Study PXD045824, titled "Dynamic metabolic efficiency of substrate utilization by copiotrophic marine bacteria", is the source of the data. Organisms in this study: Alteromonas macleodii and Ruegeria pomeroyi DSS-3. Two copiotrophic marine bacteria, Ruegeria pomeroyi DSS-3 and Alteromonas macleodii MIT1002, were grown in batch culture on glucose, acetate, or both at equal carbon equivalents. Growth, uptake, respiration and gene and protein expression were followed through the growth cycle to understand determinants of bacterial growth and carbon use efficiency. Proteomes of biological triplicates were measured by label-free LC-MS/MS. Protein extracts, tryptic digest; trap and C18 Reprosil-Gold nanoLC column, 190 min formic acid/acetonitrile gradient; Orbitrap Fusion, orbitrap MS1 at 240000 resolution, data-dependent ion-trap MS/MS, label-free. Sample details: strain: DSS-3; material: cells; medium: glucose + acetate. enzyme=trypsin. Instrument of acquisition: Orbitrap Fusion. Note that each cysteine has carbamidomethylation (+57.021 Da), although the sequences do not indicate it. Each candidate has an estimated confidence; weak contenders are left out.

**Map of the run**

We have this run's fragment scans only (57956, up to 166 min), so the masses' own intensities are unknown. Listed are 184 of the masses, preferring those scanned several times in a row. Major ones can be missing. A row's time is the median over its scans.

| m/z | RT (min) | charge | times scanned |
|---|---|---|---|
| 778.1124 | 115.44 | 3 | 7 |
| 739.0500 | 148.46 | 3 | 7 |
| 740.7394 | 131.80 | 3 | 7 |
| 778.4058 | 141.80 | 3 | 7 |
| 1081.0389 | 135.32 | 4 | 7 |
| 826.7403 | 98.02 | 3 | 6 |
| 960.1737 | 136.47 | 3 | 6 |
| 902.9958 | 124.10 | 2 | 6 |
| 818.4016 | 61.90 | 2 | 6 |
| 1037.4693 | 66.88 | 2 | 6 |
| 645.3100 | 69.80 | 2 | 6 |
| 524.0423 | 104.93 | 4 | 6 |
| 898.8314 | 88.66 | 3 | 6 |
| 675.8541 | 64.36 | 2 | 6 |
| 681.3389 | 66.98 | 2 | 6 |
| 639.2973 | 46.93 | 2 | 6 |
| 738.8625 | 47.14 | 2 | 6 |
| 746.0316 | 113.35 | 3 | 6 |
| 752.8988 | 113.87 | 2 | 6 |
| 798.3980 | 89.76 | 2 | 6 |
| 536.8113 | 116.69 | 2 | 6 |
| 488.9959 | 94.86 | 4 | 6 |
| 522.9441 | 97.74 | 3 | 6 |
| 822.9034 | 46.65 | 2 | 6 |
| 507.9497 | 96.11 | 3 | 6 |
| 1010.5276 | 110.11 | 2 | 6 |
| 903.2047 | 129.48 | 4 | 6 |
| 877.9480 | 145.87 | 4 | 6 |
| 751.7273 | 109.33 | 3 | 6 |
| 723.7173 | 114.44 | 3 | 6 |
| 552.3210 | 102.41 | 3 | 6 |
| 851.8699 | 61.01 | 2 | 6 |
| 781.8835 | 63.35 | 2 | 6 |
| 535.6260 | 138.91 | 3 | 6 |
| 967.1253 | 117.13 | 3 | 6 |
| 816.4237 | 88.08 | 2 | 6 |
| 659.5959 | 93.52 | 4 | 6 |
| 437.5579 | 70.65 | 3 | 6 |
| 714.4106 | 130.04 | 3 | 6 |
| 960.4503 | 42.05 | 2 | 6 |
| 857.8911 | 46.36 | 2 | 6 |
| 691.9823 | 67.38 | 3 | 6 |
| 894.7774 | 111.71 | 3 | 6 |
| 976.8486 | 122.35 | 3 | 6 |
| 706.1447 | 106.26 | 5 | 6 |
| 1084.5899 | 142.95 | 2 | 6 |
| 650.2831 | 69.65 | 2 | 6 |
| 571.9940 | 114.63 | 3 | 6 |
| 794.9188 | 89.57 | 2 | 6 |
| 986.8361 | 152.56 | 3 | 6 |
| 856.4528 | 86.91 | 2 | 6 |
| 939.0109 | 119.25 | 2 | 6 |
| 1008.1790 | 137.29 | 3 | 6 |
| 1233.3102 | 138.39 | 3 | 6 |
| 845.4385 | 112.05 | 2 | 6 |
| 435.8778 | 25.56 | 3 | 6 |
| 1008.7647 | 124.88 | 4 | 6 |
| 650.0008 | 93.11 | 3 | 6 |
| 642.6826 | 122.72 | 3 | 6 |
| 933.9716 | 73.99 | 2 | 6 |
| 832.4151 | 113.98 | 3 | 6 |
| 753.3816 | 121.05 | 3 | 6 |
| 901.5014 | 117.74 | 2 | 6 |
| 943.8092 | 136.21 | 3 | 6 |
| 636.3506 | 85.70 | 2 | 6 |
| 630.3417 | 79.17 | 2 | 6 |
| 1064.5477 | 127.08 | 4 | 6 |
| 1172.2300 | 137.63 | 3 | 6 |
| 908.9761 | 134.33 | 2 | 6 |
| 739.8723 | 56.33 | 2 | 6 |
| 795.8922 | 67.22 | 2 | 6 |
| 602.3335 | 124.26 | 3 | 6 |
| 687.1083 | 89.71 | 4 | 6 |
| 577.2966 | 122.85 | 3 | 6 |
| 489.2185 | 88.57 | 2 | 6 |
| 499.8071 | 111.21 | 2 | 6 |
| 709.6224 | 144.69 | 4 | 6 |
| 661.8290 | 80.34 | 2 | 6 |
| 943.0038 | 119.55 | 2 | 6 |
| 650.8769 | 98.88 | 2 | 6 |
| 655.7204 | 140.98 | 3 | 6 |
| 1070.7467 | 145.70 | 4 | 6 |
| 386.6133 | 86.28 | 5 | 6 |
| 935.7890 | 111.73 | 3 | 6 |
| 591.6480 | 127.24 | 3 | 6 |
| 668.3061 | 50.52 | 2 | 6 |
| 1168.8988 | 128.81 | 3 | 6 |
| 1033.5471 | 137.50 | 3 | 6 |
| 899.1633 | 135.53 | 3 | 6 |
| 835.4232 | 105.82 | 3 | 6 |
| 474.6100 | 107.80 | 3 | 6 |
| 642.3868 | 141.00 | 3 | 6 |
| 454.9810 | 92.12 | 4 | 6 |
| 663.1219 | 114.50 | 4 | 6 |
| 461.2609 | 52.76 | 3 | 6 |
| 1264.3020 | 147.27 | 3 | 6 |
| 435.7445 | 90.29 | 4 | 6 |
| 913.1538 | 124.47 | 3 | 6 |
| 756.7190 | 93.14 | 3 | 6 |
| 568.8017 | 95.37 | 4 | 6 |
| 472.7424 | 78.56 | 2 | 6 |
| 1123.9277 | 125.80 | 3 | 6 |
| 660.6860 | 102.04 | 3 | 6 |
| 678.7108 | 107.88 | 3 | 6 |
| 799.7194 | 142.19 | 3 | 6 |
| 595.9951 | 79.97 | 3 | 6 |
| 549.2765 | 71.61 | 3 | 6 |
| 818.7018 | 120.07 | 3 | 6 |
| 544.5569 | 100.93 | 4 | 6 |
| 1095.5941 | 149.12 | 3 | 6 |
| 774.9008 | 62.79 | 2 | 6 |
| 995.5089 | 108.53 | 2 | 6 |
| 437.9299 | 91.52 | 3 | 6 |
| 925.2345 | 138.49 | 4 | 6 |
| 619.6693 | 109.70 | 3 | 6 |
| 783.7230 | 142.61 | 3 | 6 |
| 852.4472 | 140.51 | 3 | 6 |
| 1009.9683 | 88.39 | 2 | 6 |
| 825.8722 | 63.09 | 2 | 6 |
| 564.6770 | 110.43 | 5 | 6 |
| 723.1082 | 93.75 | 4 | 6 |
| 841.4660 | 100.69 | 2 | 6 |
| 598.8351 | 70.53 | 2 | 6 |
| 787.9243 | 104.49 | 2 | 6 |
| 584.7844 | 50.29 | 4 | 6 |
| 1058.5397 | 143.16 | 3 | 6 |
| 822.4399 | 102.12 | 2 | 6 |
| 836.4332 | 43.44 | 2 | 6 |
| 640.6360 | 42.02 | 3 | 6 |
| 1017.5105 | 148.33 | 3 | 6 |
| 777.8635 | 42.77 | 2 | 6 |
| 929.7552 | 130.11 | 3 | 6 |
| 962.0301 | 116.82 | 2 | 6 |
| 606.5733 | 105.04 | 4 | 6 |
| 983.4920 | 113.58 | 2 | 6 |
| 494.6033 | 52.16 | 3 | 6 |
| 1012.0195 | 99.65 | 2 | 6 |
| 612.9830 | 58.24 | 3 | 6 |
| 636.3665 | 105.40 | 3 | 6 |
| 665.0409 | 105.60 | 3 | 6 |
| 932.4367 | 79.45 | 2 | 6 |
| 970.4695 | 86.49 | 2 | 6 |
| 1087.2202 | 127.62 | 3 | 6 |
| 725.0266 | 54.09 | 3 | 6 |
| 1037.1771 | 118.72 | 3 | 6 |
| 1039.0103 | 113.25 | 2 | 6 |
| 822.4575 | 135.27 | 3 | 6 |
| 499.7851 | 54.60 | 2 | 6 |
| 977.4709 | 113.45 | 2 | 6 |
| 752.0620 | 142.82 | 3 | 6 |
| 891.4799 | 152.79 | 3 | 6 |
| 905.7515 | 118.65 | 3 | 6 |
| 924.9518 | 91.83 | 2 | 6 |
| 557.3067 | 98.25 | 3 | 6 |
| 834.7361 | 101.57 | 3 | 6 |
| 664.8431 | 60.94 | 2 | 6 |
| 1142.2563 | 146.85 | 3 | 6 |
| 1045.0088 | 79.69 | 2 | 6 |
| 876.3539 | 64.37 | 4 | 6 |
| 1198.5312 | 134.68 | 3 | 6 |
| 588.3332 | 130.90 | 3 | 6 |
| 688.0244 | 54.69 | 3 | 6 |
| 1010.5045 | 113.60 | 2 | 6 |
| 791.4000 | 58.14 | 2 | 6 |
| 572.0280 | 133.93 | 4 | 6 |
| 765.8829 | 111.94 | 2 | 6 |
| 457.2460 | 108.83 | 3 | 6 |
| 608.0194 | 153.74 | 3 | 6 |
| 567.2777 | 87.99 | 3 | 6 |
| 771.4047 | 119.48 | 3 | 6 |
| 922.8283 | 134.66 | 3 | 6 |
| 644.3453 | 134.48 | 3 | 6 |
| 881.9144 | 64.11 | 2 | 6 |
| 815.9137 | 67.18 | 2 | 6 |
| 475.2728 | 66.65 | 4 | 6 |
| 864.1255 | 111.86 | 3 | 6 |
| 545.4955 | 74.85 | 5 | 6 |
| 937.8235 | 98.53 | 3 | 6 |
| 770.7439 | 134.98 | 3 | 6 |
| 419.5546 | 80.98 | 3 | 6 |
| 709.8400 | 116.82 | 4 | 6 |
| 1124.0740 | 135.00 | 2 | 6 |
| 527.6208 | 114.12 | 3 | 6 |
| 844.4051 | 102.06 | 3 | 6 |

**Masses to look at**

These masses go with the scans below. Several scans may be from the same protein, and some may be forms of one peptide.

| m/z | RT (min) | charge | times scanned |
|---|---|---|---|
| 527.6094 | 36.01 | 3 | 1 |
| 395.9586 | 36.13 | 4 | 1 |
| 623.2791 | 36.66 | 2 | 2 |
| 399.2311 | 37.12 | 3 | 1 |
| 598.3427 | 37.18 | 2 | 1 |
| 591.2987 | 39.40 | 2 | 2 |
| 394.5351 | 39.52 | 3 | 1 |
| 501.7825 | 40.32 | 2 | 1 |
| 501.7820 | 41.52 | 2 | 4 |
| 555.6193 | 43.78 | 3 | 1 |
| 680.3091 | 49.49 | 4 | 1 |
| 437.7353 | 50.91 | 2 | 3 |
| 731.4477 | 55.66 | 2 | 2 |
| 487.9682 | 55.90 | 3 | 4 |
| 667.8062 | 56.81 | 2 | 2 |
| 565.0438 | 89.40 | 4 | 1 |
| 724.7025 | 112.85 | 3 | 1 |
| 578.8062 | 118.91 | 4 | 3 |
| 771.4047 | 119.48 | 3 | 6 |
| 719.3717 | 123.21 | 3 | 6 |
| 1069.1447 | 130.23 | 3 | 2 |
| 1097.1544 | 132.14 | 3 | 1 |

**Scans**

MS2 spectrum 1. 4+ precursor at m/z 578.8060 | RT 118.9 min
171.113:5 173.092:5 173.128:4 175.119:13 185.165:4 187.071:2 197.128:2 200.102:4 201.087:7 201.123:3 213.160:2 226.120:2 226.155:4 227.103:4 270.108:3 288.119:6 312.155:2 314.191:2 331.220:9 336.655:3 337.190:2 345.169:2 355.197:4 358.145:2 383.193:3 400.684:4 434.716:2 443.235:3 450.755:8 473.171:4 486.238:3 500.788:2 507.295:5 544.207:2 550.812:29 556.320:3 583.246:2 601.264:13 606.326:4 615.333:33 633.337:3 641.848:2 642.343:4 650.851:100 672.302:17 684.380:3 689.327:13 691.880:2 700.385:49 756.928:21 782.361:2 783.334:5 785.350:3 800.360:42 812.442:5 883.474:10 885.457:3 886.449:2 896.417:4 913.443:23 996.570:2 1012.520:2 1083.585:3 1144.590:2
Top candidate: KPEMDAQLVAESIAQQLERR (secure, 99%)
Marked peaks: 650.85 y11++, 700.39 y12++, 800.36 b7, 615.33 y10++, 550.81 y9++, 913.44 b8, 756.93 y13++, 672.30 b6, 175.12 y1, 601.26 b5, 883.47 y7-NH3, 331.22 y2, 450.76 y7++, 201.09 int. AE, 288.12 int. AES, 812.44 y6-NH3, 783.33 b7-NH3, 171.11 int. VA, 507.30 y8++, 173.09 int. AE-CO, 173.13 int. SI-CO, 606.33 y10-H2O++, 226.16 b2, 355.20 b3, 473.17 int. PEMD, 642.34 y11-NH3++, 185.17 int. LV-CO, 227.10 int. PE, 400.68 b7++, 200.10 int. AQ, 896.42 b8-NH3, 684.38 y5-NH3, 270.11 int. AES-H2O, 1083.59 y9-NH3, 486.24 b4, 443.24 y3-NH3, 201.12 int. SI, 556.32 y4-NH3, 336.66 b6++, 213.16 int. LV, 337.19 b3-H2O, 544.21 int. PEMDA, 641.85 y11-H2O++, 358.15 int. PEM, 314.19 y2-NH3, 1012.52 b9, 187.07 int. DA

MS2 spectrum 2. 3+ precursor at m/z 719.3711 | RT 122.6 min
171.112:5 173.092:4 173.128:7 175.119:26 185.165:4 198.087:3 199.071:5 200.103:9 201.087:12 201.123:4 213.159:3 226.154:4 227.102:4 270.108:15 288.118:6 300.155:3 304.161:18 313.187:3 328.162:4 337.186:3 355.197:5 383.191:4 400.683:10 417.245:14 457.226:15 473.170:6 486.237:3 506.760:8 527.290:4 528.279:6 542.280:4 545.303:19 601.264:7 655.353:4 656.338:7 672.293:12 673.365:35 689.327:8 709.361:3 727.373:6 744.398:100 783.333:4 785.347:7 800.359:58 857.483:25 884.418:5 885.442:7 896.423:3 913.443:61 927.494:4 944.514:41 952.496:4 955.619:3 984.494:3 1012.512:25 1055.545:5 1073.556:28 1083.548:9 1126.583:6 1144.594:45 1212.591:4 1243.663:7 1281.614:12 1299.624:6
Against scan 1, the neutral mass is about 156.10 Da lighter. The peaks in common include scan 1's b3, b4, b5, b7, b7++, b8, b9 and y1.
Top candidate: KPEMDAQLVAESIAQQLER (secure, 99%)
Marked peaks: 744.40 y6, 913.44 b8, 800.36 b7, 1144.59 y10, 944.51 y8, 673.37 y5, 1073.56 y9, 175.12 y1, 857.48 y7, 1012.51 b9, 545.30 y4, 304.16 y2, 270.11 int. AES-H2O, 457.23 b8++, 417.25 y3, 1281.61 b12-H2O, 201.09 int. AE, 400.68 b7++, 1083.55 b10, 200.10 int. AQ, 506.76 b9++, 173.13 int. SI-CO, 656.34 y5-NH3, 1243.66 y11, 601.26 b5, 288.12 int. AES, 727.37 y6-NH3, 1299.62 b12, 528.28 y4-NH3, 1126.58 y10-H2O, 473.17 int. PEMD, 171.11 int. VA, 1055.55 y9-H2O, 355.20 b3, 201.12 int. SI, 173.09 int. AE-CO, 227.10 int. PE, 1212.59 b11, 185.17 int. LV-CO, 328.16 int. AQQ, 655.35 y5-H2O, 226.15 b2, 527.29 y4-H2O, 542.28 b10++, 927.49 y8-NH3, 783.33 b7-NH3, 337.19 y5++, 896.42 b8-NH3, 213.16 int. LV, 486.24 b4, 300.16 int. VAE, 313.19 int. AQL

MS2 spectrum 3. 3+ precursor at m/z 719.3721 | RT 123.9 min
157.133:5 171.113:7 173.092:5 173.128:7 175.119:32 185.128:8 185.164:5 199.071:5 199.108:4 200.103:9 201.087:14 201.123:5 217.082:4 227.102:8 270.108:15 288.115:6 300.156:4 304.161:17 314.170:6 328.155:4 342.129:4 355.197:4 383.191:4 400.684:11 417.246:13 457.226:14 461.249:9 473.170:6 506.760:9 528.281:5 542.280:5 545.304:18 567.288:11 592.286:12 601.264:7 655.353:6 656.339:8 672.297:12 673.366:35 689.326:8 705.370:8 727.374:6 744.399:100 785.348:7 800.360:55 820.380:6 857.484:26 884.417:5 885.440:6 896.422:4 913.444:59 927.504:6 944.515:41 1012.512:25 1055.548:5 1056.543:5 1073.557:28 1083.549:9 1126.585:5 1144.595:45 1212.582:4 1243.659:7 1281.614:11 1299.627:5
The same precursor as scan 2. Shared peaks include scan 2's y4, y5, y6, y7, y8, y9, y10 and y11.
Top candidate: KPEMDAQLVAESIAQQLER (secure, 99%)
Marked peaks: 744.40 y6, 913.44 b8, 800.36 b7, 1144.60 y10, 944.52 y8, 673.37 y5, 175.12 y1, 1073.56 y9, 857.48 y7, 1012.51 b9, 545.30 y4, 304.16 y2, 457.23 b8++, 201.09 int. AE, 417.25 y3, 672.30 b6, 400.68 b7++, 1281.61 b12-H2O, 1083.55 b10, 200.10 int. AQ, 506.76 b9++, 227.10 int. PE, 185.13 int. IA, 656.34 y5-NH3, 171.11 int. VA, 1243.66 y11, 173.13 int. SI-CO, 601.26 b5, 727.37 y6-NH3, 473.17 int. PEMD, 655.35 y5-H2O, 157.13 int. IA-CO, 1126.59 y10-H2O, 528.28 y4-NH3, 1299.63 b12, 201.12 int. SI, 173.09 int. AE-CO, 1056.54 y9-H2O iso1, 542.28 b10++, 1055.55 y9-H2O, 199.07 int. ES-H2O, 896.42 b8-NH3, 300.16 int. VAE, 355.20 b3, 199.11 int. PE-CO, 217.08 int. ES, 1212.58 b11

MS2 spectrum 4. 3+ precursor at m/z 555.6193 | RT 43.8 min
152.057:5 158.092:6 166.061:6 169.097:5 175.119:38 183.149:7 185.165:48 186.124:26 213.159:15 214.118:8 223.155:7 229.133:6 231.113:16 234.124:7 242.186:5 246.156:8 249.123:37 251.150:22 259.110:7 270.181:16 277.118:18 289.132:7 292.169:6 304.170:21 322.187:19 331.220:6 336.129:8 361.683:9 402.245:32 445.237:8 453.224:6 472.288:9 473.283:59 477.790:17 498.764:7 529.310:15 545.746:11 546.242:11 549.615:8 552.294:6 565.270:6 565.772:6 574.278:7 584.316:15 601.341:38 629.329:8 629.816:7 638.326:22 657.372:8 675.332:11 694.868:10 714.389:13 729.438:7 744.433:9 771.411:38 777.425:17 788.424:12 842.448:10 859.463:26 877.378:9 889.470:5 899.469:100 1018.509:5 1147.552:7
Top candidate: EFIKEECKQAGVAR (secure, 99%)
Marked peaks: 473.28 y5, 175.12 y1, 601.34 y6, 249.12 a2, 402.25 y4, 638.33 y11++, 277.12 b2, 584.32 y6-NH3, 694.87 y12++, 246.16 y2, 549.62 precursor-H2O+++, 629.33 b5-H2O, 445.24 y8++, 259.11 b2-H2O, 729.44 y7, 1147.55 y10, 574.28 y10++, 629.82 y11-NH3++, 565.77 y10-H2O++ iso1, 565.27 y10-H2O++, 158.09 y1-NH3, 229.13 y2-NH3, 1018.51 y9, 889.47 y8

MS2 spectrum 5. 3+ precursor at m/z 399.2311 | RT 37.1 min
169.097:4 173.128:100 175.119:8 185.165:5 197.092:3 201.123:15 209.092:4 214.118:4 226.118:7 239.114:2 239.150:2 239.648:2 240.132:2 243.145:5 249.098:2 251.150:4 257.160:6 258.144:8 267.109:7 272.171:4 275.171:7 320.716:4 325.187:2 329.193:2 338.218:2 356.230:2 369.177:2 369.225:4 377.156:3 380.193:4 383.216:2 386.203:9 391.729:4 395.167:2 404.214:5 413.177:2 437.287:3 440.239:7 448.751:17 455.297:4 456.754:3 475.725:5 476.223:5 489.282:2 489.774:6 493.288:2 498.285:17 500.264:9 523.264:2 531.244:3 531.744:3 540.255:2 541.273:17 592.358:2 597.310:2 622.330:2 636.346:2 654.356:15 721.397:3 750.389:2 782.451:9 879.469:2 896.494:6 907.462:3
Top candidate: SLVNKLHEQK (secure, 99%)
Marked peaks: 173.13 a2, 541.27 y4, 448.75 y7++, 498.29 y8++, 654.36 y5, 201.12 b2, 386.20 y3-H2O, 782.45 y6, 258.14 y2-NH3, 440.24 y7-NH3++, 267.11 int. HE, 275.17 y2, 896.49 y7, 257.16 y2-H2O, 489.77 y8-NH3++, 243.15 int. NK, 404.21 y3, 251.15 int. LH, 380.19 int. LHE, 214.12 int. VN, 391.73 y6++, 455.30 int. LVNK, 377.16 int. HEQ-H2O, 383.22 y6-NH3++, 395.17 int. HEQ, 636.35 y5-H2O, 493.29 int. NKLH, 239.11 int. HE-CO, 879.47 y7-NH3, 523.26 y4-H2O, 489.28 y8-H2O++, 356.23 int. NKL, 249.10 int. HE-H2O

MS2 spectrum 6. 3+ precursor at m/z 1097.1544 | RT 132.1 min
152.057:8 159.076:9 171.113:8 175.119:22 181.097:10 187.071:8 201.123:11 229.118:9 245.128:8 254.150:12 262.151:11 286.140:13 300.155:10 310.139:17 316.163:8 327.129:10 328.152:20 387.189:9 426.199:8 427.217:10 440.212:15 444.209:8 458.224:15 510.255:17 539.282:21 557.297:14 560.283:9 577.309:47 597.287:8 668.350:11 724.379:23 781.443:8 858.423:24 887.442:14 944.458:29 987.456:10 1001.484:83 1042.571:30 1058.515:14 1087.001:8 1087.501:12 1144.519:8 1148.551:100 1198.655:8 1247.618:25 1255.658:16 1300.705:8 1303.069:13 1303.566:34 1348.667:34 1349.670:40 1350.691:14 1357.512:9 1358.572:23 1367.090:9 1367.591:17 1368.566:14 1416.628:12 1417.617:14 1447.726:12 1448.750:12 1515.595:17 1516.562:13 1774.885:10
Top candidate: unknown

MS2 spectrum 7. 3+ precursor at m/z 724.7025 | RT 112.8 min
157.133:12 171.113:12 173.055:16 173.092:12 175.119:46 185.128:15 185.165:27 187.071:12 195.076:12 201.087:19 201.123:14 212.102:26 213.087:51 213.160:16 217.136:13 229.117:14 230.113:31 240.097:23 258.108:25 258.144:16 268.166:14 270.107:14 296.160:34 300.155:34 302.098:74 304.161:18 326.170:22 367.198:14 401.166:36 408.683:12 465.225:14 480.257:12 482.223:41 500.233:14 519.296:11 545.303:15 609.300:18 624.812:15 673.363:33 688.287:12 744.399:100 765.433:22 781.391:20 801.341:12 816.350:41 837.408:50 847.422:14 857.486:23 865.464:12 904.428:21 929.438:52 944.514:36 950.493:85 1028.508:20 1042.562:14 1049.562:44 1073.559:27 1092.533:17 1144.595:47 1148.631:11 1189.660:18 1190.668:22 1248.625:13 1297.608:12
Compared with scan 3, this peptide measures about 15.99 Da heavier. Shared peaks include that scan's y2, y4, y5, y6, y7, y8, y9 and y10. Shifted by that mass, divided by the ion's charge: that scan's b7 to 816.35, b7++ to 408.68, b8 to 929.44, b8++ to 465.23, b9 to 1028.51.
Top candidate: KPEM(+15.99)DAQLVAESIAQQLER (secure, 99%)
Marked peaks: 744.40 y6, 929.44 b8, 1144.60 y10, 175.12 y1, 816.35 b7, 944.51 y8, 300.16 int. VAE, 673.36 y5, 1073.56 y9, 857.49 y7, 1028.51 b9, 304.16 y2, 545.30 y4, 465.23 b8++, 408.68 b7++, 1297.61 b12-H2O
Probable co-eluting peptide: DGEVVLIDEFTGR (2+), giving 173.06 b2, 302.10 b3, 401.17 b4, 480.26 y4, 500.23 b5, 609.30 y5, 837.41 y7, 950.49 y8, 1049.56 y9, 1148.63 y10

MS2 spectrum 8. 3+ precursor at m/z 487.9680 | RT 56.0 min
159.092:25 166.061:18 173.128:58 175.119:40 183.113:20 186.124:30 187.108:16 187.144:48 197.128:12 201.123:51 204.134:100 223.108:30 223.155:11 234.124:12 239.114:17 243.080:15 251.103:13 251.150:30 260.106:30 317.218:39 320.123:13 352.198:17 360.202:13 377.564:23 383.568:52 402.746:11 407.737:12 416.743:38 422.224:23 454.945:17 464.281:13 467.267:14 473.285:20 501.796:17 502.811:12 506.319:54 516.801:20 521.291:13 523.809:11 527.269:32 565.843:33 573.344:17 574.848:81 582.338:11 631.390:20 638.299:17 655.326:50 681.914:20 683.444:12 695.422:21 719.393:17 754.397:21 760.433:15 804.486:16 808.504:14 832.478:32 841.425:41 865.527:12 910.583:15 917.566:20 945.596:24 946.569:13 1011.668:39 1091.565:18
Top candidate: VTIHTARPGVIIGK (secure, 99%)
Marked peaks: 204.13 y2, 574.85 y11++, 173.13 a2, 506.32 y10++, 383.57 y11+++, 201.12 b2, 317.22 y3, 565.84 y11-H2O++, 186.12 y2-H2O, 183.11 b2-H2O, 681.91 y13++, 631.39 y12++, 516.80 b10++, 573.34 b11++, 454.95 y13+++, 352.20 int. TIH, 187.11 y2-NH3, 910.58 y9, 467.27 b9++, 683.44 y7

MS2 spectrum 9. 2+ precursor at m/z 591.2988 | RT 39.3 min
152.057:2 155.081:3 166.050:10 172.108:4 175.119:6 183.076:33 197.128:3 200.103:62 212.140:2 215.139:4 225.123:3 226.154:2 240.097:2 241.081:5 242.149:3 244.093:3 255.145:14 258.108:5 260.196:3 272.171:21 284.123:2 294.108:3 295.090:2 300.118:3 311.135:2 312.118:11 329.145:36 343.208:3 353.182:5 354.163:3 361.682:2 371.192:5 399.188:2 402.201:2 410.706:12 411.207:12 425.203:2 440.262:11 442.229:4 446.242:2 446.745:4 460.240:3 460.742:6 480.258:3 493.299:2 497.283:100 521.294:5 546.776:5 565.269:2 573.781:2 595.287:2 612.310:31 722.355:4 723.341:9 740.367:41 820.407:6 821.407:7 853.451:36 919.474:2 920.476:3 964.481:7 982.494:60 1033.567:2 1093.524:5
Top candidate: AQELQDGPAPR (secure, 99%)
Marked peaks: 497.28 y5, 200.10 b2, 982.49 y9, 740.37 y7, 329.15 b3, 853.45 y8, 183.08 b2-NH3, 612.31 y6, 272.17 y2, 255.15 y2-NH3, 440.26 y4, 312.12 b3-NH3, 723.34 y7-NH3, 964.48 y9-H2O, 175.12 y1, 371.19 int. QEL, 1093.52 y10-NH3, 353.18 int. QEL-H2O, 258.11 int. QE, 546.78 y10-H2O++, 442.23 b4, 172.11 a2, 722.36 y7-H2O, 480.26 y5-NH3, 244.09 int. QD, 242.15 int. LQ, 155.08 int. GP, 343.21 y3, 361.68 y7-H2O++, 425.20 b4-NH3, 595.29 y6-NH3, 240.10 int. QE-H2O, 311.14 b3-H2O

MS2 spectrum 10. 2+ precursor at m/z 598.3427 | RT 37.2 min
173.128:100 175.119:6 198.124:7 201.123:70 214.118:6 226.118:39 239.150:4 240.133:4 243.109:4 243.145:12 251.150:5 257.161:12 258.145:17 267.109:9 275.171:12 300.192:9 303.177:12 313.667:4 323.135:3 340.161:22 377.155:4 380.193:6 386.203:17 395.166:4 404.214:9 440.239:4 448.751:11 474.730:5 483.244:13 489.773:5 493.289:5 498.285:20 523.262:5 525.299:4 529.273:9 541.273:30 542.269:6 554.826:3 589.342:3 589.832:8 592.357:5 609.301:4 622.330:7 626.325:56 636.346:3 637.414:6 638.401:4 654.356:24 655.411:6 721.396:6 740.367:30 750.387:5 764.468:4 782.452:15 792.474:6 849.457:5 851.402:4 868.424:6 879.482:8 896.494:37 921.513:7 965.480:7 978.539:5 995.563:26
Same neutral mass as scan 5, in a different charge state and at about the same time. The peaks in common include scan 5's y2, y3, y4, y5, y6, y7, y7++ and y8++.
Top candidate: SLVNKLHEQK (secure, 99%)
Marked peaks: 173.13 a2, 201.12 b2, 896.49 y7, 541.27 y4, 995.56 y8, 654.36 y5, 498.29 y8++, 386.20 y3-H2O, 258.15 y2-NH3, 782.45 y6, 257.16 y2-H2O, 243.15 int. NK, 275.17 y2, 448.75 y7++, 404.21 y3, 300.19 b3, 267.11 int. HE, 589.83 precursor-NH3++, 921.51 b8, 380.19 int. LHE, 792.47 b7, 655.41 b6, 214.12 int. VN, 489.77 y8-NH3++, 251.15 int. LH, 978.54 y8-NH3, 493.29 int. NKLH, 523.26 y4-H2O, 440.24 y7-NH3++, 395.17 int. HEQ, 377.16 int. HEQ-H2O, 554.83 y9++, 589.34 precursor-H2O++, 636.35 y5-H2O
Probable co-eluting peptide: LDPQNPPEQR (2+), giving 175.12 y1, 303.18 y2, 529.27 y4, 626.33 y5, 740.37 y6, 868.42 y7, 965.48 y8

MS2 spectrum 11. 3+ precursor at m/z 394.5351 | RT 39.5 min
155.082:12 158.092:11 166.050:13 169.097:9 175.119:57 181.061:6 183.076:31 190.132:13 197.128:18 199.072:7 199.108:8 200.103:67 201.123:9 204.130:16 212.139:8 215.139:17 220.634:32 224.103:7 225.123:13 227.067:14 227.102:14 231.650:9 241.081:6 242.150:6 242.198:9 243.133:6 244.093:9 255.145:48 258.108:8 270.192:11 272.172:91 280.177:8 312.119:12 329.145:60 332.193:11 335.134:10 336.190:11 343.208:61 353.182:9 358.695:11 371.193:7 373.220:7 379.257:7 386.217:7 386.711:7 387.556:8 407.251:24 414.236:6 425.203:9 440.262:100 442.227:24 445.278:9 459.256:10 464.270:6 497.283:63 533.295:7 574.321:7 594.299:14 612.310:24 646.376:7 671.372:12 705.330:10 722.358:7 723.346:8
The same neutral mass as scan 9, in a different charge state and at about the same time. The peaks in common include that scan's b3, b4, y1, y2, y3, y4, y5 and y6.
Top candidate: AQELQDGPAPR (secure, 99%)
Marked peaks: 440.26 y4, 272.17 y2, 200.10 b2, 497.28 y5, 343.21 y3, 329.15 b3, 175.12 y1, 255.15 y2-NH3, 220.63 y4++, 183.08 b2-NH3, 612.31 y6, 442.23 b4, 215.14 int. EL-CO, 594.30 y6-H2O, 225.12 int. EL-H2O, 155.08 int. GP, 312.12 b3-NH3, 158.09 y1-NH3, 353.18 int. QEL-H2O, 169.10 int. PA, 244.09 int. QD, 425.20 b4-NH3, 723.35 y7-NH3, 258.11 int. QE, 371.19 int. QEL, 722.36 y7-H2O, 242.15 int. LQ, 243.13 int. EL, 414.24 a4

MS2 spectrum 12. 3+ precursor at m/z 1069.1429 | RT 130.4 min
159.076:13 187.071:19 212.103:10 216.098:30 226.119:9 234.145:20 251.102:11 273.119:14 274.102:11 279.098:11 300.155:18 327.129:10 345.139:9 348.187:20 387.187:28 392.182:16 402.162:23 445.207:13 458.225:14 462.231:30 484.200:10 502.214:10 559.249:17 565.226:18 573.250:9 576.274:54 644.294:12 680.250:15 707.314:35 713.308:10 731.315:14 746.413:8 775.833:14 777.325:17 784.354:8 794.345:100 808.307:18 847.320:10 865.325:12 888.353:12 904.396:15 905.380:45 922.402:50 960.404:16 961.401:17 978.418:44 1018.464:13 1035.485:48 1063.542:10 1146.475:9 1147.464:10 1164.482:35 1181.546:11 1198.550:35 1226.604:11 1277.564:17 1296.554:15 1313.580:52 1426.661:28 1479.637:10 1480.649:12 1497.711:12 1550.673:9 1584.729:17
Top candidate: SQGEYDQGIGELSDAASALDYLQSMNNNSK (secure, 99%)
Marked peaks: 794.35 y7, 576.27 y5, 1313.58 y11, 922.40 y8, 1035.49 y9, 905.38 y8-NH3, 978.42 b9, 707.31 y6, 1198.55 y10, 1164.48 b11, 462.23 y4, 216.10 b2, 1426.66 y12, 387.19 int. GELS, 402.16 b4, 234.15 y2, 348.19 y3, 187.07 int. GE, 300.16 int. IGE, 808.31 b7, 565.23 b5, 1584.73 y14, 559.25 y5-NH3, 961.40 b9-H2O iso1, 1277.56 b12, 777.33 y7-NH3, 392.18 int. LDY, 960.40 b9-H2O, 904.40 y8-H2O, 680.25 b6, 1296.55 y11-NH3, 273.12 b3, 445.21 y4-NH3, 159.08 int. AS, 1018.46 y9-NH3, 865.33 b8, 1497.71 y13, 279.10 int. YD, 274.10 int. SDA, 251.10 int. YD-CO, 847.32 b8-H2O, 1147.46 b11-NH3, 1550.67 b15, 345.14 int. SDAA, 1146.48 b11-H2O, 784.35 y14-NH3++

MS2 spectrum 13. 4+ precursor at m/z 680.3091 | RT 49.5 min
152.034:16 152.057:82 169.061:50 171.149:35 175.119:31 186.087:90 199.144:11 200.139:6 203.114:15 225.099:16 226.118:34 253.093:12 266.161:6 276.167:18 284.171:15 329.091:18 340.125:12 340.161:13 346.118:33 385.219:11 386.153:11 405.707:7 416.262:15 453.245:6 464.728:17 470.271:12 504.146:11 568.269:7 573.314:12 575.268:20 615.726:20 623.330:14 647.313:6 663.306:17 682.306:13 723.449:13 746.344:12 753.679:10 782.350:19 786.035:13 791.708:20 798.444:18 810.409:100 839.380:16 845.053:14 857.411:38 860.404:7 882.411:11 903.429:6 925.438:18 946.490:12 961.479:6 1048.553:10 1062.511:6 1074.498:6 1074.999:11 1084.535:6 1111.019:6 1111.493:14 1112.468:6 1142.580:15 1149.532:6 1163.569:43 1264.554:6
Top candidate: GQCPQNLDDAKNIDSHDPAEQTHK (secure, 99%)
Marked peaks: 810.41 y7, 186.09 b2, 169.06 b2-NH3, 346.12 b3, 575.27 y10++, 791.71 y21+++, 925.44 y8, 329.09 b3-NH3, 284.17 y2, 845.05 y22+++, 340.16 int. PQN, 340.13 int. DSH, 746.34 y13++, 1075.00 y19++ iso1, 385.22 y3, 405.71 y7++, 568.27 int. PQNLD, 266.16 y2-H2O, 1149.53 y10, 903.43 y16++, 1264.55 y11, 453.25 int. PQNL, 1074.50 y19++

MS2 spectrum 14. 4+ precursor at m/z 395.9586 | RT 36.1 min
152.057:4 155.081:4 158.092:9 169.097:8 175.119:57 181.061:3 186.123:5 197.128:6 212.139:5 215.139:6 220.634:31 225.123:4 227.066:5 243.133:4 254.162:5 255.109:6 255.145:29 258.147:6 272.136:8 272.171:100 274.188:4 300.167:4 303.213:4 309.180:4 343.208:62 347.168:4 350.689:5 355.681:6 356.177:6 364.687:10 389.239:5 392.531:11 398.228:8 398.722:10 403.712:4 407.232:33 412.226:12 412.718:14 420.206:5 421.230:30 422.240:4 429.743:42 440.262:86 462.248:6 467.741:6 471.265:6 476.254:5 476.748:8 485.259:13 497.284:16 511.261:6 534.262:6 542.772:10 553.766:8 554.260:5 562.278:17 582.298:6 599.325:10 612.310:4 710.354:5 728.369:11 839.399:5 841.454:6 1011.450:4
Relative to scan 11, the neutral mass is about 399.22 Da heavier. Shared peaks include that scan's y1, y2, y3, y4, y4++, y5 and y6. Moved by the same mass: that scan's b2 to 599.33 (b5 here), b3 to 728.37 (b6 here), b4 to 841.45 (b7 here).
Top candidate: DRKAQELQDGPAPR (secure, 99%)
Marked peaks: 272.17 y2, 440.26 y4, 343.21 y3, 175.12 y1, 220.63 y4++, 421.23 b7++, 255.15 y2-NH3, 562.28 b10-H2O++, 497.28 y5, 412.72 b7-NH3++, 485.26 b8++, 412.23 b7-H2O++, 728.37 b6, 542.77 b9++, 364.69 b6++, 599.33 b5, 158.09 y1-NH3, 272.14 b2, 169.10 int. PA, 476.75 b8-NH3++, 534.26 b9-NH3++, 255.11 b2-NH3, 356.18 b6-NH3++, 215.14 int. EL-CO, 471.27 b4, 582.30 b5-NH3, 355.68 b6-H2O++, 841.45 b7, 710.35 b6-H2O, 254.16 y2-H2O, 476.25 b8-H2O++, 612.31 y6, 225.12 int. EL-H2O, 155.08 int. GP, 300.17 b5++, 243.13 int. EL

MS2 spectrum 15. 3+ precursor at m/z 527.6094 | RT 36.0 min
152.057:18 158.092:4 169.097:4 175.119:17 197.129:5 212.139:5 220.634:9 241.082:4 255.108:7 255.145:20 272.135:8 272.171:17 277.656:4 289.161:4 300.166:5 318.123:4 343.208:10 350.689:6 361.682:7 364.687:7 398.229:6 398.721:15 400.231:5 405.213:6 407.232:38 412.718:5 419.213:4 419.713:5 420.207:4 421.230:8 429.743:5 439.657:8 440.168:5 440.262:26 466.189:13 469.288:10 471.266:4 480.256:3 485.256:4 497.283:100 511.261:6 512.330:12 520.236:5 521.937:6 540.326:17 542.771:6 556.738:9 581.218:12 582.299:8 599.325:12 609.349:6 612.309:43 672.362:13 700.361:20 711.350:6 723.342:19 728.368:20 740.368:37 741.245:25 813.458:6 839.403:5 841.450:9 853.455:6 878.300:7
The same neutral mass as scan 14, in a different charge state and at about the same time. Shared peaks include that scan's b9++, y1, y2, y3, y4, y4++, y5 and y6.
Top candidate: DRKAQELQDGPAPR (secure, 99%)
Marked peaks: 497.28 y5, 612.31 y6, 740.37 y7, 440.26 y4, 728.37 b6, 255.15 y2-NH3, 723.34 y7-NH3, 175.12 y1, 272.17 y2, 599.33 b5, 343.21 y3, 220.63 y4++, 841.45 b7, 421.23 b7++, 272.14 b2, 582.30 b5-NH3, 255.11 b2-NH3, 361.68 y7-H2O++, 364.69 b6++, 542.77 b9++, 521.94 precursor-NH3+++, 853.46 y8, 813.46 a7, 412.72 b7-NH3++, 400.23 b3, 300.17 b5++, 471.27 b4, 485.26 b8++, 158.09 y1-NH3, 169.10 int. PA, 480.26 y5-NH3

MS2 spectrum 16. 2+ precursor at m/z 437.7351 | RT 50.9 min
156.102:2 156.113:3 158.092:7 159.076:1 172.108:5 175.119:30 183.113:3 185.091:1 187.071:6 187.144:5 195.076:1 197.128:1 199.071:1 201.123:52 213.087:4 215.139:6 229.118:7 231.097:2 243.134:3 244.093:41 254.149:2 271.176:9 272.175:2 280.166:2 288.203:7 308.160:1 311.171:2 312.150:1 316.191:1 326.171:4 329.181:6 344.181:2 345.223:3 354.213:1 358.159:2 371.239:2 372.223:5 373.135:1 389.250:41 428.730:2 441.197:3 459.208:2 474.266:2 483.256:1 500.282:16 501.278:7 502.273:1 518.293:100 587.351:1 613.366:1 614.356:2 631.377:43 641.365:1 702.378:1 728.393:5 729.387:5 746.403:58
Top candidate: GADIETLR (secure, 99%)
Marked peaks: 518.29 y4, 746.40 y6, 201.12 int. DI-CO, 631.38 y5, 389.25 y3, 244.09 b3, 175.12 y1, 500.28 y4-H2O, 271.18 y2-NH3, 229.12 int. DI, 288.20 y2, 158.09 y1-NH3, 215.14 int. TL, 187.07 int. AD, 728.39 y6-H2O, 372.22 y3-NH3, 187.14 int. TL-CO, 213.09 int. ET-H2O, 326.17 int. IET-H2O, 243.13 int. IE, 358.16 int. DIE, 428.73 precursor-H2O++, 231.10 int. ET, 344.18 int. IET, 459.21 int. DIET, 614.36 y5-NH3, 371.24 y3-H2O, 613.37 y5-H2O, 316.19 y5++, 197.13 int. TL-H2O, 159.08 int. AD-CO

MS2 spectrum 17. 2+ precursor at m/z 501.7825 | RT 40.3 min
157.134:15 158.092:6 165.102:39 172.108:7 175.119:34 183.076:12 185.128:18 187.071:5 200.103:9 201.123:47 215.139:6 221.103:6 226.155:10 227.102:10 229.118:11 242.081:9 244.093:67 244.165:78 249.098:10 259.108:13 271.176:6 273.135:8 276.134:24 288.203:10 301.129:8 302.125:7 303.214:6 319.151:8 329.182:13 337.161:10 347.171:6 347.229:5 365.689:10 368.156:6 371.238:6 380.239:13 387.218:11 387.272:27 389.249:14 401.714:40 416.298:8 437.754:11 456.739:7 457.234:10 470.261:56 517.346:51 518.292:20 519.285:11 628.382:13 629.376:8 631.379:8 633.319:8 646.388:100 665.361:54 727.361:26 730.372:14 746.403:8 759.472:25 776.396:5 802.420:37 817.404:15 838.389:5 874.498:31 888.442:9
Compared with scan 16, the neutral mass is about 128.09 Da heavier. Shared peaks include that scan's b3. Shifted by that mass: that scan's y1 to 303.21 (y2 here), y2 to 416.30 (y3 here), y3 to 517.35 (y4 here), y4 to 646.39 (y5 here), y5 to 759.47 (y6 here).
Top candidate: GADIETLRK (secure, 99%)
Marked peaks: 646.39 y5, 244.09 b3, 517.35 y4, 874.50 y7, 759.47 y6, 628.38 y5-H2O, 380.24 y6++, 437.75 y7++, 416.30 y3, 303.21 y2, 371.24 y6-H2O++
Probable co-eluting peptide: AQHYDVIR (2+), giving 175.12 y1, 200.10 b2, 288.20 y2, 337.16 b3, 387.27 y3, 665.36 y5, 802.42 y6

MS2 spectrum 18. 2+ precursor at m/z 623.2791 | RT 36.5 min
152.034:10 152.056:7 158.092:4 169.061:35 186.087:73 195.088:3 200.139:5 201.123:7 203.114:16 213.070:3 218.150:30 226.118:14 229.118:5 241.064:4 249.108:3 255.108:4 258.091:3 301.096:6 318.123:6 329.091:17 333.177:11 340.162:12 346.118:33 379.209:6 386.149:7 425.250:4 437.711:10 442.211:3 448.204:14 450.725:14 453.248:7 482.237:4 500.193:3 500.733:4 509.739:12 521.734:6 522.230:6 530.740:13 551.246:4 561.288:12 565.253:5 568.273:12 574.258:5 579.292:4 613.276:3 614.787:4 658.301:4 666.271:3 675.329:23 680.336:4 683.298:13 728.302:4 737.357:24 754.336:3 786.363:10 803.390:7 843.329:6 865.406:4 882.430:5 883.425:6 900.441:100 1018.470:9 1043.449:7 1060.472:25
Top candidate: GQCPQNLDDAK (secure, 99%)
Marked peaks: 900.44 y8, 186.09 b2, 169.06 b2-NH3, 346.12 b3, 218.15 y2, 1060.47 y9, 675.33 y6, 329.09 b3-NH3, 226.12 int. PQ, 448.20 y4, 450.73 y8++, 683.30 int. PQNLDD, 530.74 y9++, 561.29 y5, 340.16 int. PQN, 568.27 int. PQNLD, 333.18 y3, 786.36 y7-NH3, 803.39 y7, 1043.45 y9-NH3, 453.25 int. PQNL, 201.12 y2-NH3, 386.15 int. QCP, 522.23 y9-NH3++, 318.12 a3, 521.73 y9-H2O++, 882.43 y8-H2O, 200.14 y2-H2O, 658.30 y6-NH3, 158.09 a2, 500.19 int. CPQN, 258.09 int. CP, 442.21 y8-NH3++
Probable co-eluting peptide: VESGHGTAEFGR (2+), giving 229.12 b2, 379.21 y3, 579.29 y5, 680.34 y6, 737.36 y7, 1018.47 y10

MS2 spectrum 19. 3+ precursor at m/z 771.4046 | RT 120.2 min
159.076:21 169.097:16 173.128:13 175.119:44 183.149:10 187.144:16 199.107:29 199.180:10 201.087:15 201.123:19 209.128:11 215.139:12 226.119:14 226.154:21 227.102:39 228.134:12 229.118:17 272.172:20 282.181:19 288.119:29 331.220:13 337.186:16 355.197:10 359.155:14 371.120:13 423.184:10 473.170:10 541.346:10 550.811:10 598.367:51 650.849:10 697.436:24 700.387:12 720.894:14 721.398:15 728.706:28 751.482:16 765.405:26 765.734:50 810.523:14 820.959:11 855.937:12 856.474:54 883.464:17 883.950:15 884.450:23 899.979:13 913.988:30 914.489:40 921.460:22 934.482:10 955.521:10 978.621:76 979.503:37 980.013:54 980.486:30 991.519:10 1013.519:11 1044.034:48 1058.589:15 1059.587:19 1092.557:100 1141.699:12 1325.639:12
Same neutral mass as scan 1, at another charge. The peaks in common include scan 1's b2, b3, y1, y2, y9++, y11++ and y12++.
Top candidate: KPEMDAQLVAESIAQQLERR (secure, 99%)
Marked peaks: 1092.56 y19++, 980.01 y17++ iso1, 856.47 y15++, 765.73 precursor-NH3+++, 1044.03 y18++, 175.12 y1, 914.49 y16++ iso1, 979.50 y17++, 913.99 y16++, 288.12 int. AES, 728.71 y19+++, 765.41 precursor-H2O+++, 226.15 b2, 337.19 b3-H2O, 169.10 b3-H2O++, 331.22 y2, 700.39 y12++, 820.96 y14++, 209.13 b2-NH3, 473.17 int. PEMD, 355.20 b3, 550.81 y9++, 650.85 y11++

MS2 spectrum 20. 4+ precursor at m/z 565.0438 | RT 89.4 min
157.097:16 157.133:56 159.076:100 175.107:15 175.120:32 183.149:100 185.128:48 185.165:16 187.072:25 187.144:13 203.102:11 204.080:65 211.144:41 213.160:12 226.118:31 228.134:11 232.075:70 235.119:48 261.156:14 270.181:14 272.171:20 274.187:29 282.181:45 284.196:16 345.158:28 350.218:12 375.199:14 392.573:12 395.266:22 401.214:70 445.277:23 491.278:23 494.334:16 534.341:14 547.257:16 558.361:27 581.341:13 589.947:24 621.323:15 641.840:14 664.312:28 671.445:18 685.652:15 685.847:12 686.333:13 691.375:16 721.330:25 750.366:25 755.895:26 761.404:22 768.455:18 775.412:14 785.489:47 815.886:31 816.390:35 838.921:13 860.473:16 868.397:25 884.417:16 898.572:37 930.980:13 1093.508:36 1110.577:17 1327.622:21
Top candidate: DAPIAIVLHPHPQFGGTMNNK (secure, 99%)
Marked peaks: 159.08 a2, 1093.51 y10, 664.31 y6, 187.07 b2, 721.33 y7, 868.40 y8, 1327.62 y12, 547.26 y10++, 375.20 y3, 261.16 y2, 930.98 y17++, 838.92 y15++

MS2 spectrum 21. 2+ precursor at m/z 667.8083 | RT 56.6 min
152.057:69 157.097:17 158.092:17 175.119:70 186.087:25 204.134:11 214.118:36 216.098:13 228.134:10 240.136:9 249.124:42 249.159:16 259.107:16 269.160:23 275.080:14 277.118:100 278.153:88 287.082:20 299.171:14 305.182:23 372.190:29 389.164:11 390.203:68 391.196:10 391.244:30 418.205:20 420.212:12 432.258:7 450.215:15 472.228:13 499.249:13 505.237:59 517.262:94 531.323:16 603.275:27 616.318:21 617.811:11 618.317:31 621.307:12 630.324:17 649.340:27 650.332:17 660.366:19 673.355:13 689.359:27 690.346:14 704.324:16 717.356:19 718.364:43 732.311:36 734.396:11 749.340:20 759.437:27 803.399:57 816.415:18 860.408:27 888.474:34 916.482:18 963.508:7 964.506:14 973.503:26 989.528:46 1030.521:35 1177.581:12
Top candidate: GSCGGLNAISGADR (secure, 99%)
Marked peaks: 175.12 y1, 505.24 y5, 803.40 y8, 1030.52 y11, 618.32 y6, 689.36 y7, 973.50 y10, 287.08 b3-H2O, 418.21 y4, 916.48 y9, 158.09 y1-NH3, 275.08 int. CGG, 299.17 int. LNA, 216.10 int. SGA, 228.13 int. GGL

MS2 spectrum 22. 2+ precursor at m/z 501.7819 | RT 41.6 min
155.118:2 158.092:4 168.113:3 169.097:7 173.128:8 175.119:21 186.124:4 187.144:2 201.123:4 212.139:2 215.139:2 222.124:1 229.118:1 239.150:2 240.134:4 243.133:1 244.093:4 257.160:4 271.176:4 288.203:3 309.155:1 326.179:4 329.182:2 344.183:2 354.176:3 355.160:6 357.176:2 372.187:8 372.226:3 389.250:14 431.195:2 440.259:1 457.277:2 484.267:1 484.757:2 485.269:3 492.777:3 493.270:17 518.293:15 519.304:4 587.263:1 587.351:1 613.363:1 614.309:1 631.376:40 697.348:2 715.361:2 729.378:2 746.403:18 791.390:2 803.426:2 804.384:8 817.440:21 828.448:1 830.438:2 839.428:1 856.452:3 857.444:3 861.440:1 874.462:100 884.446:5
Compared with scan 16, this peptide measures about 128.09 Da heavier. Recurring here: that scan's y1, y2, y3, y4, y5 and y6. Moved by the same mass: scan 16's b3 to 372.19 (b4 here).
Top candidate: KGADIETLR (secure, 99%)
Marked peaks: 874.46 y8, 631.38 y5, 817.44 y7, 175.12 y1, 746.40 y6, 493.27 precursor-NH3++, 518.29 y4, 389.25 y3, 372.19 b4, 169.10 b2-NH3, 355.16 b4-NH3, 186.12 b2, 240.13 b3-NH3, 158.09 y1-NH3, 244.09 int. GAD, 201.12 int. DI-CO, 257.16 b3, 271.18 y2-NH3, 492.78 precursor-H2O++, 288.20 y2, 168.11 b2-H2O, 856.45 y8-H2O, 485.27 b5, 354.18 b4-H2O, 372.23 y3-NH3, 215.14 int. TL, 187.14 int. TL-CO, 239.15 b3-H2O, 457.28 a5, 357.18 int. GADI, 729.38 y6-NH3, 715.36 b7, 697.35 b7-H2O, 344.18 int. IET, 614.31 b6, 243.13 int. IE, 613.36 y5-H2O, 828.45 b8, 229.12 int. DI

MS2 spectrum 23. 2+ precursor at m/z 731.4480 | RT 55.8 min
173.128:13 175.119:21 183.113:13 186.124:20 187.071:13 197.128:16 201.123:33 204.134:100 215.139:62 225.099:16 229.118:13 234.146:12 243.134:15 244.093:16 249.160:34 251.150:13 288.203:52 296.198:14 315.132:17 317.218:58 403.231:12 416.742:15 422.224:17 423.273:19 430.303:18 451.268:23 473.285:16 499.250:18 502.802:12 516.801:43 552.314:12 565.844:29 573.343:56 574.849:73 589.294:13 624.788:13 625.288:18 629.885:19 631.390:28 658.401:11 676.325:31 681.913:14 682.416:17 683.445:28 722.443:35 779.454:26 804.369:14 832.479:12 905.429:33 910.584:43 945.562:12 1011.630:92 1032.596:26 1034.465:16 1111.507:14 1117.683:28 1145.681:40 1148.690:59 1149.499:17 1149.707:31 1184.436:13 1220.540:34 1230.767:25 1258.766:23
The same neutral mass as scan 8, at another charge and at about the same time. The peaks in common include scan 8's b11++, y2, y3, y7, y9, y11++, y12++ and y13++.
Top candidate: VTIHTARPGVIIGK (secure, 99%)
Marked peaks: 204.13 y2, 1011.63 y10, 574.85 y11++, 215.14 int. TI, 1148.69 y11, 317.22 y3, 573.34 b11++, 910.58 y9, 516.80 b10++, 1145.68 b11, 722.44 precursor-H2O++, 201.12 b2, 565.84 y11-H2O++, 631.39 y12++, 683.45 y7, 1117.68 a11, 779.45 b7, 1032.60 b10, 1230.77 a12, 1258.77 b12, 451.27 b4, 186.12 y2-H2O, 629.89 b12++, 423.27 a4, 430.30 y4, 682.42 y13++ iso1, 197.13 int. TI-H2O, 681.91 y13++, 296.20 b3-H2O, 173.13 a2, 251.15 int. IH, 183.11 b2-H2O, 552.31 b5, 658.40 b13++
Probable co-eluting peptide: EIADETQSADDLR (2+), giving 175.12 y1, 243.13 b2, 288.20 y2, 403.23 y3, 589.29 y5, 676.33 y6, 905.43 y8, 1149.50 y10, 1220.54 y11

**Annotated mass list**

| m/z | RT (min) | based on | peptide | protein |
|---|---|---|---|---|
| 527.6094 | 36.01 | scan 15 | DRKAQELQDGPAPR | rpsC |
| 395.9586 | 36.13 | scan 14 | DRKAQELQDGPAPR | rpsC |
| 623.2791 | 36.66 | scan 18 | GQCPQNLDDAK | Endoribonuclease L-PSP family protein (Q5LM83) |
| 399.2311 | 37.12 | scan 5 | SLVNKLHEQK | Xaa-Pro dipeptidyl-peptidase-like domain-containing protein (Q5LRU8) |
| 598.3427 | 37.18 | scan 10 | SLVNKLHEQK | Xaa-Pro dipeptidyl-peptidase-like domain-containing protein (Q5LRU8) |
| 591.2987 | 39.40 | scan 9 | AQELQDGPAPR | rpsC |
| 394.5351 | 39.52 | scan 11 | AQELQDGPAPR | rpsC |
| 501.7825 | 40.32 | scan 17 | GADIETLRK | rpsC |
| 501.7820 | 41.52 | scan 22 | KGADIETLR | rpsC |
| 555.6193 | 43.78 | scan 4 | EFIKEECKQAGVAR | rpsC |
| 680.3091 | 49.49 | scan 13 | GQCPQNLDDAKNIDSHDPAEQTHK | Endoribonuclease L-PSP family protein (Q5LM83) |
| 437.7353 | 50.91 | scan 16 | GADIETLR | rpsC |
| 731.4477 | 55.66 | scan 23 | VTIHTARPGVIIGK | rpsC |
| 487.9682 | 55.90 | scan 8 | VTIHTARPGVIIGK | rpsC |
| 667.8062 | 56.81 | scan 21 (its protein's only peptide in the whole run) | GSCGGLNAISGADR | (Na+)-NQR maturation NqrM (Q5LLK0) (rests on one peptide) |
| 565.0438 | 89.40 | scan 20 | DAPIAIVLHPHPQFGGTMNNK | Xaa-Pro dipeptidyl-peptidase-like domain-containing protein (Q5LRU8) |
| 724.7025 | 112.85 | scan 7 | KPEM(+15.99)DAQLVAESIAQQLER | rpsC |
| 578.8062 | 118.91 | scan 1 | KPEMDAQLVAESIAQQLERR | rpsC |
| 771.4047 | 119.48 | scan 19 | KPEMDAQLVAESIAQQLERR | rpsC |
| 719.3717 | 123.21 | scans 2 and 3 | KPEMDAQLVAESIAQQLER | rpsC |
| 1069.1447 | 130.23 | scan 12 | SQGEYDQGIGELSDAASALDYLQSMNNNSK | Xaa-Pro dipeptidyl-peptidase-like domain-containing protein (Q5LRU8) |
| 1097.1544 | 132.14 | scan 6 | no label | - |

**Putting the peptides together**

- Scans 1, 2, 3, 4, 7, 8, 9, 11, 14, 15, 16, 17, 19, 22 and 23: 9 peptides of Small ribosomal subunit protein uS3 (rpsC, Q5LW56). These scans cover residues 41-54, 66-89, 108-127 and 216-229 of its 235 residues.
- Scans 5, 10, 12 and 20: 3 peptides of Xaa-Pro dipeptidyl-peptidase-like domain-containing protein (SPO2026, Q5LRU8). These scans cover residues 24-44, 71-100 and 167-176 of its 217 residues.
- Scans 13 and 18: 2 peptides of Endoribonuclease L-PSP family protein (SPO3680, Q5LM83). These scans cover residues 40-63 of its 138 residues.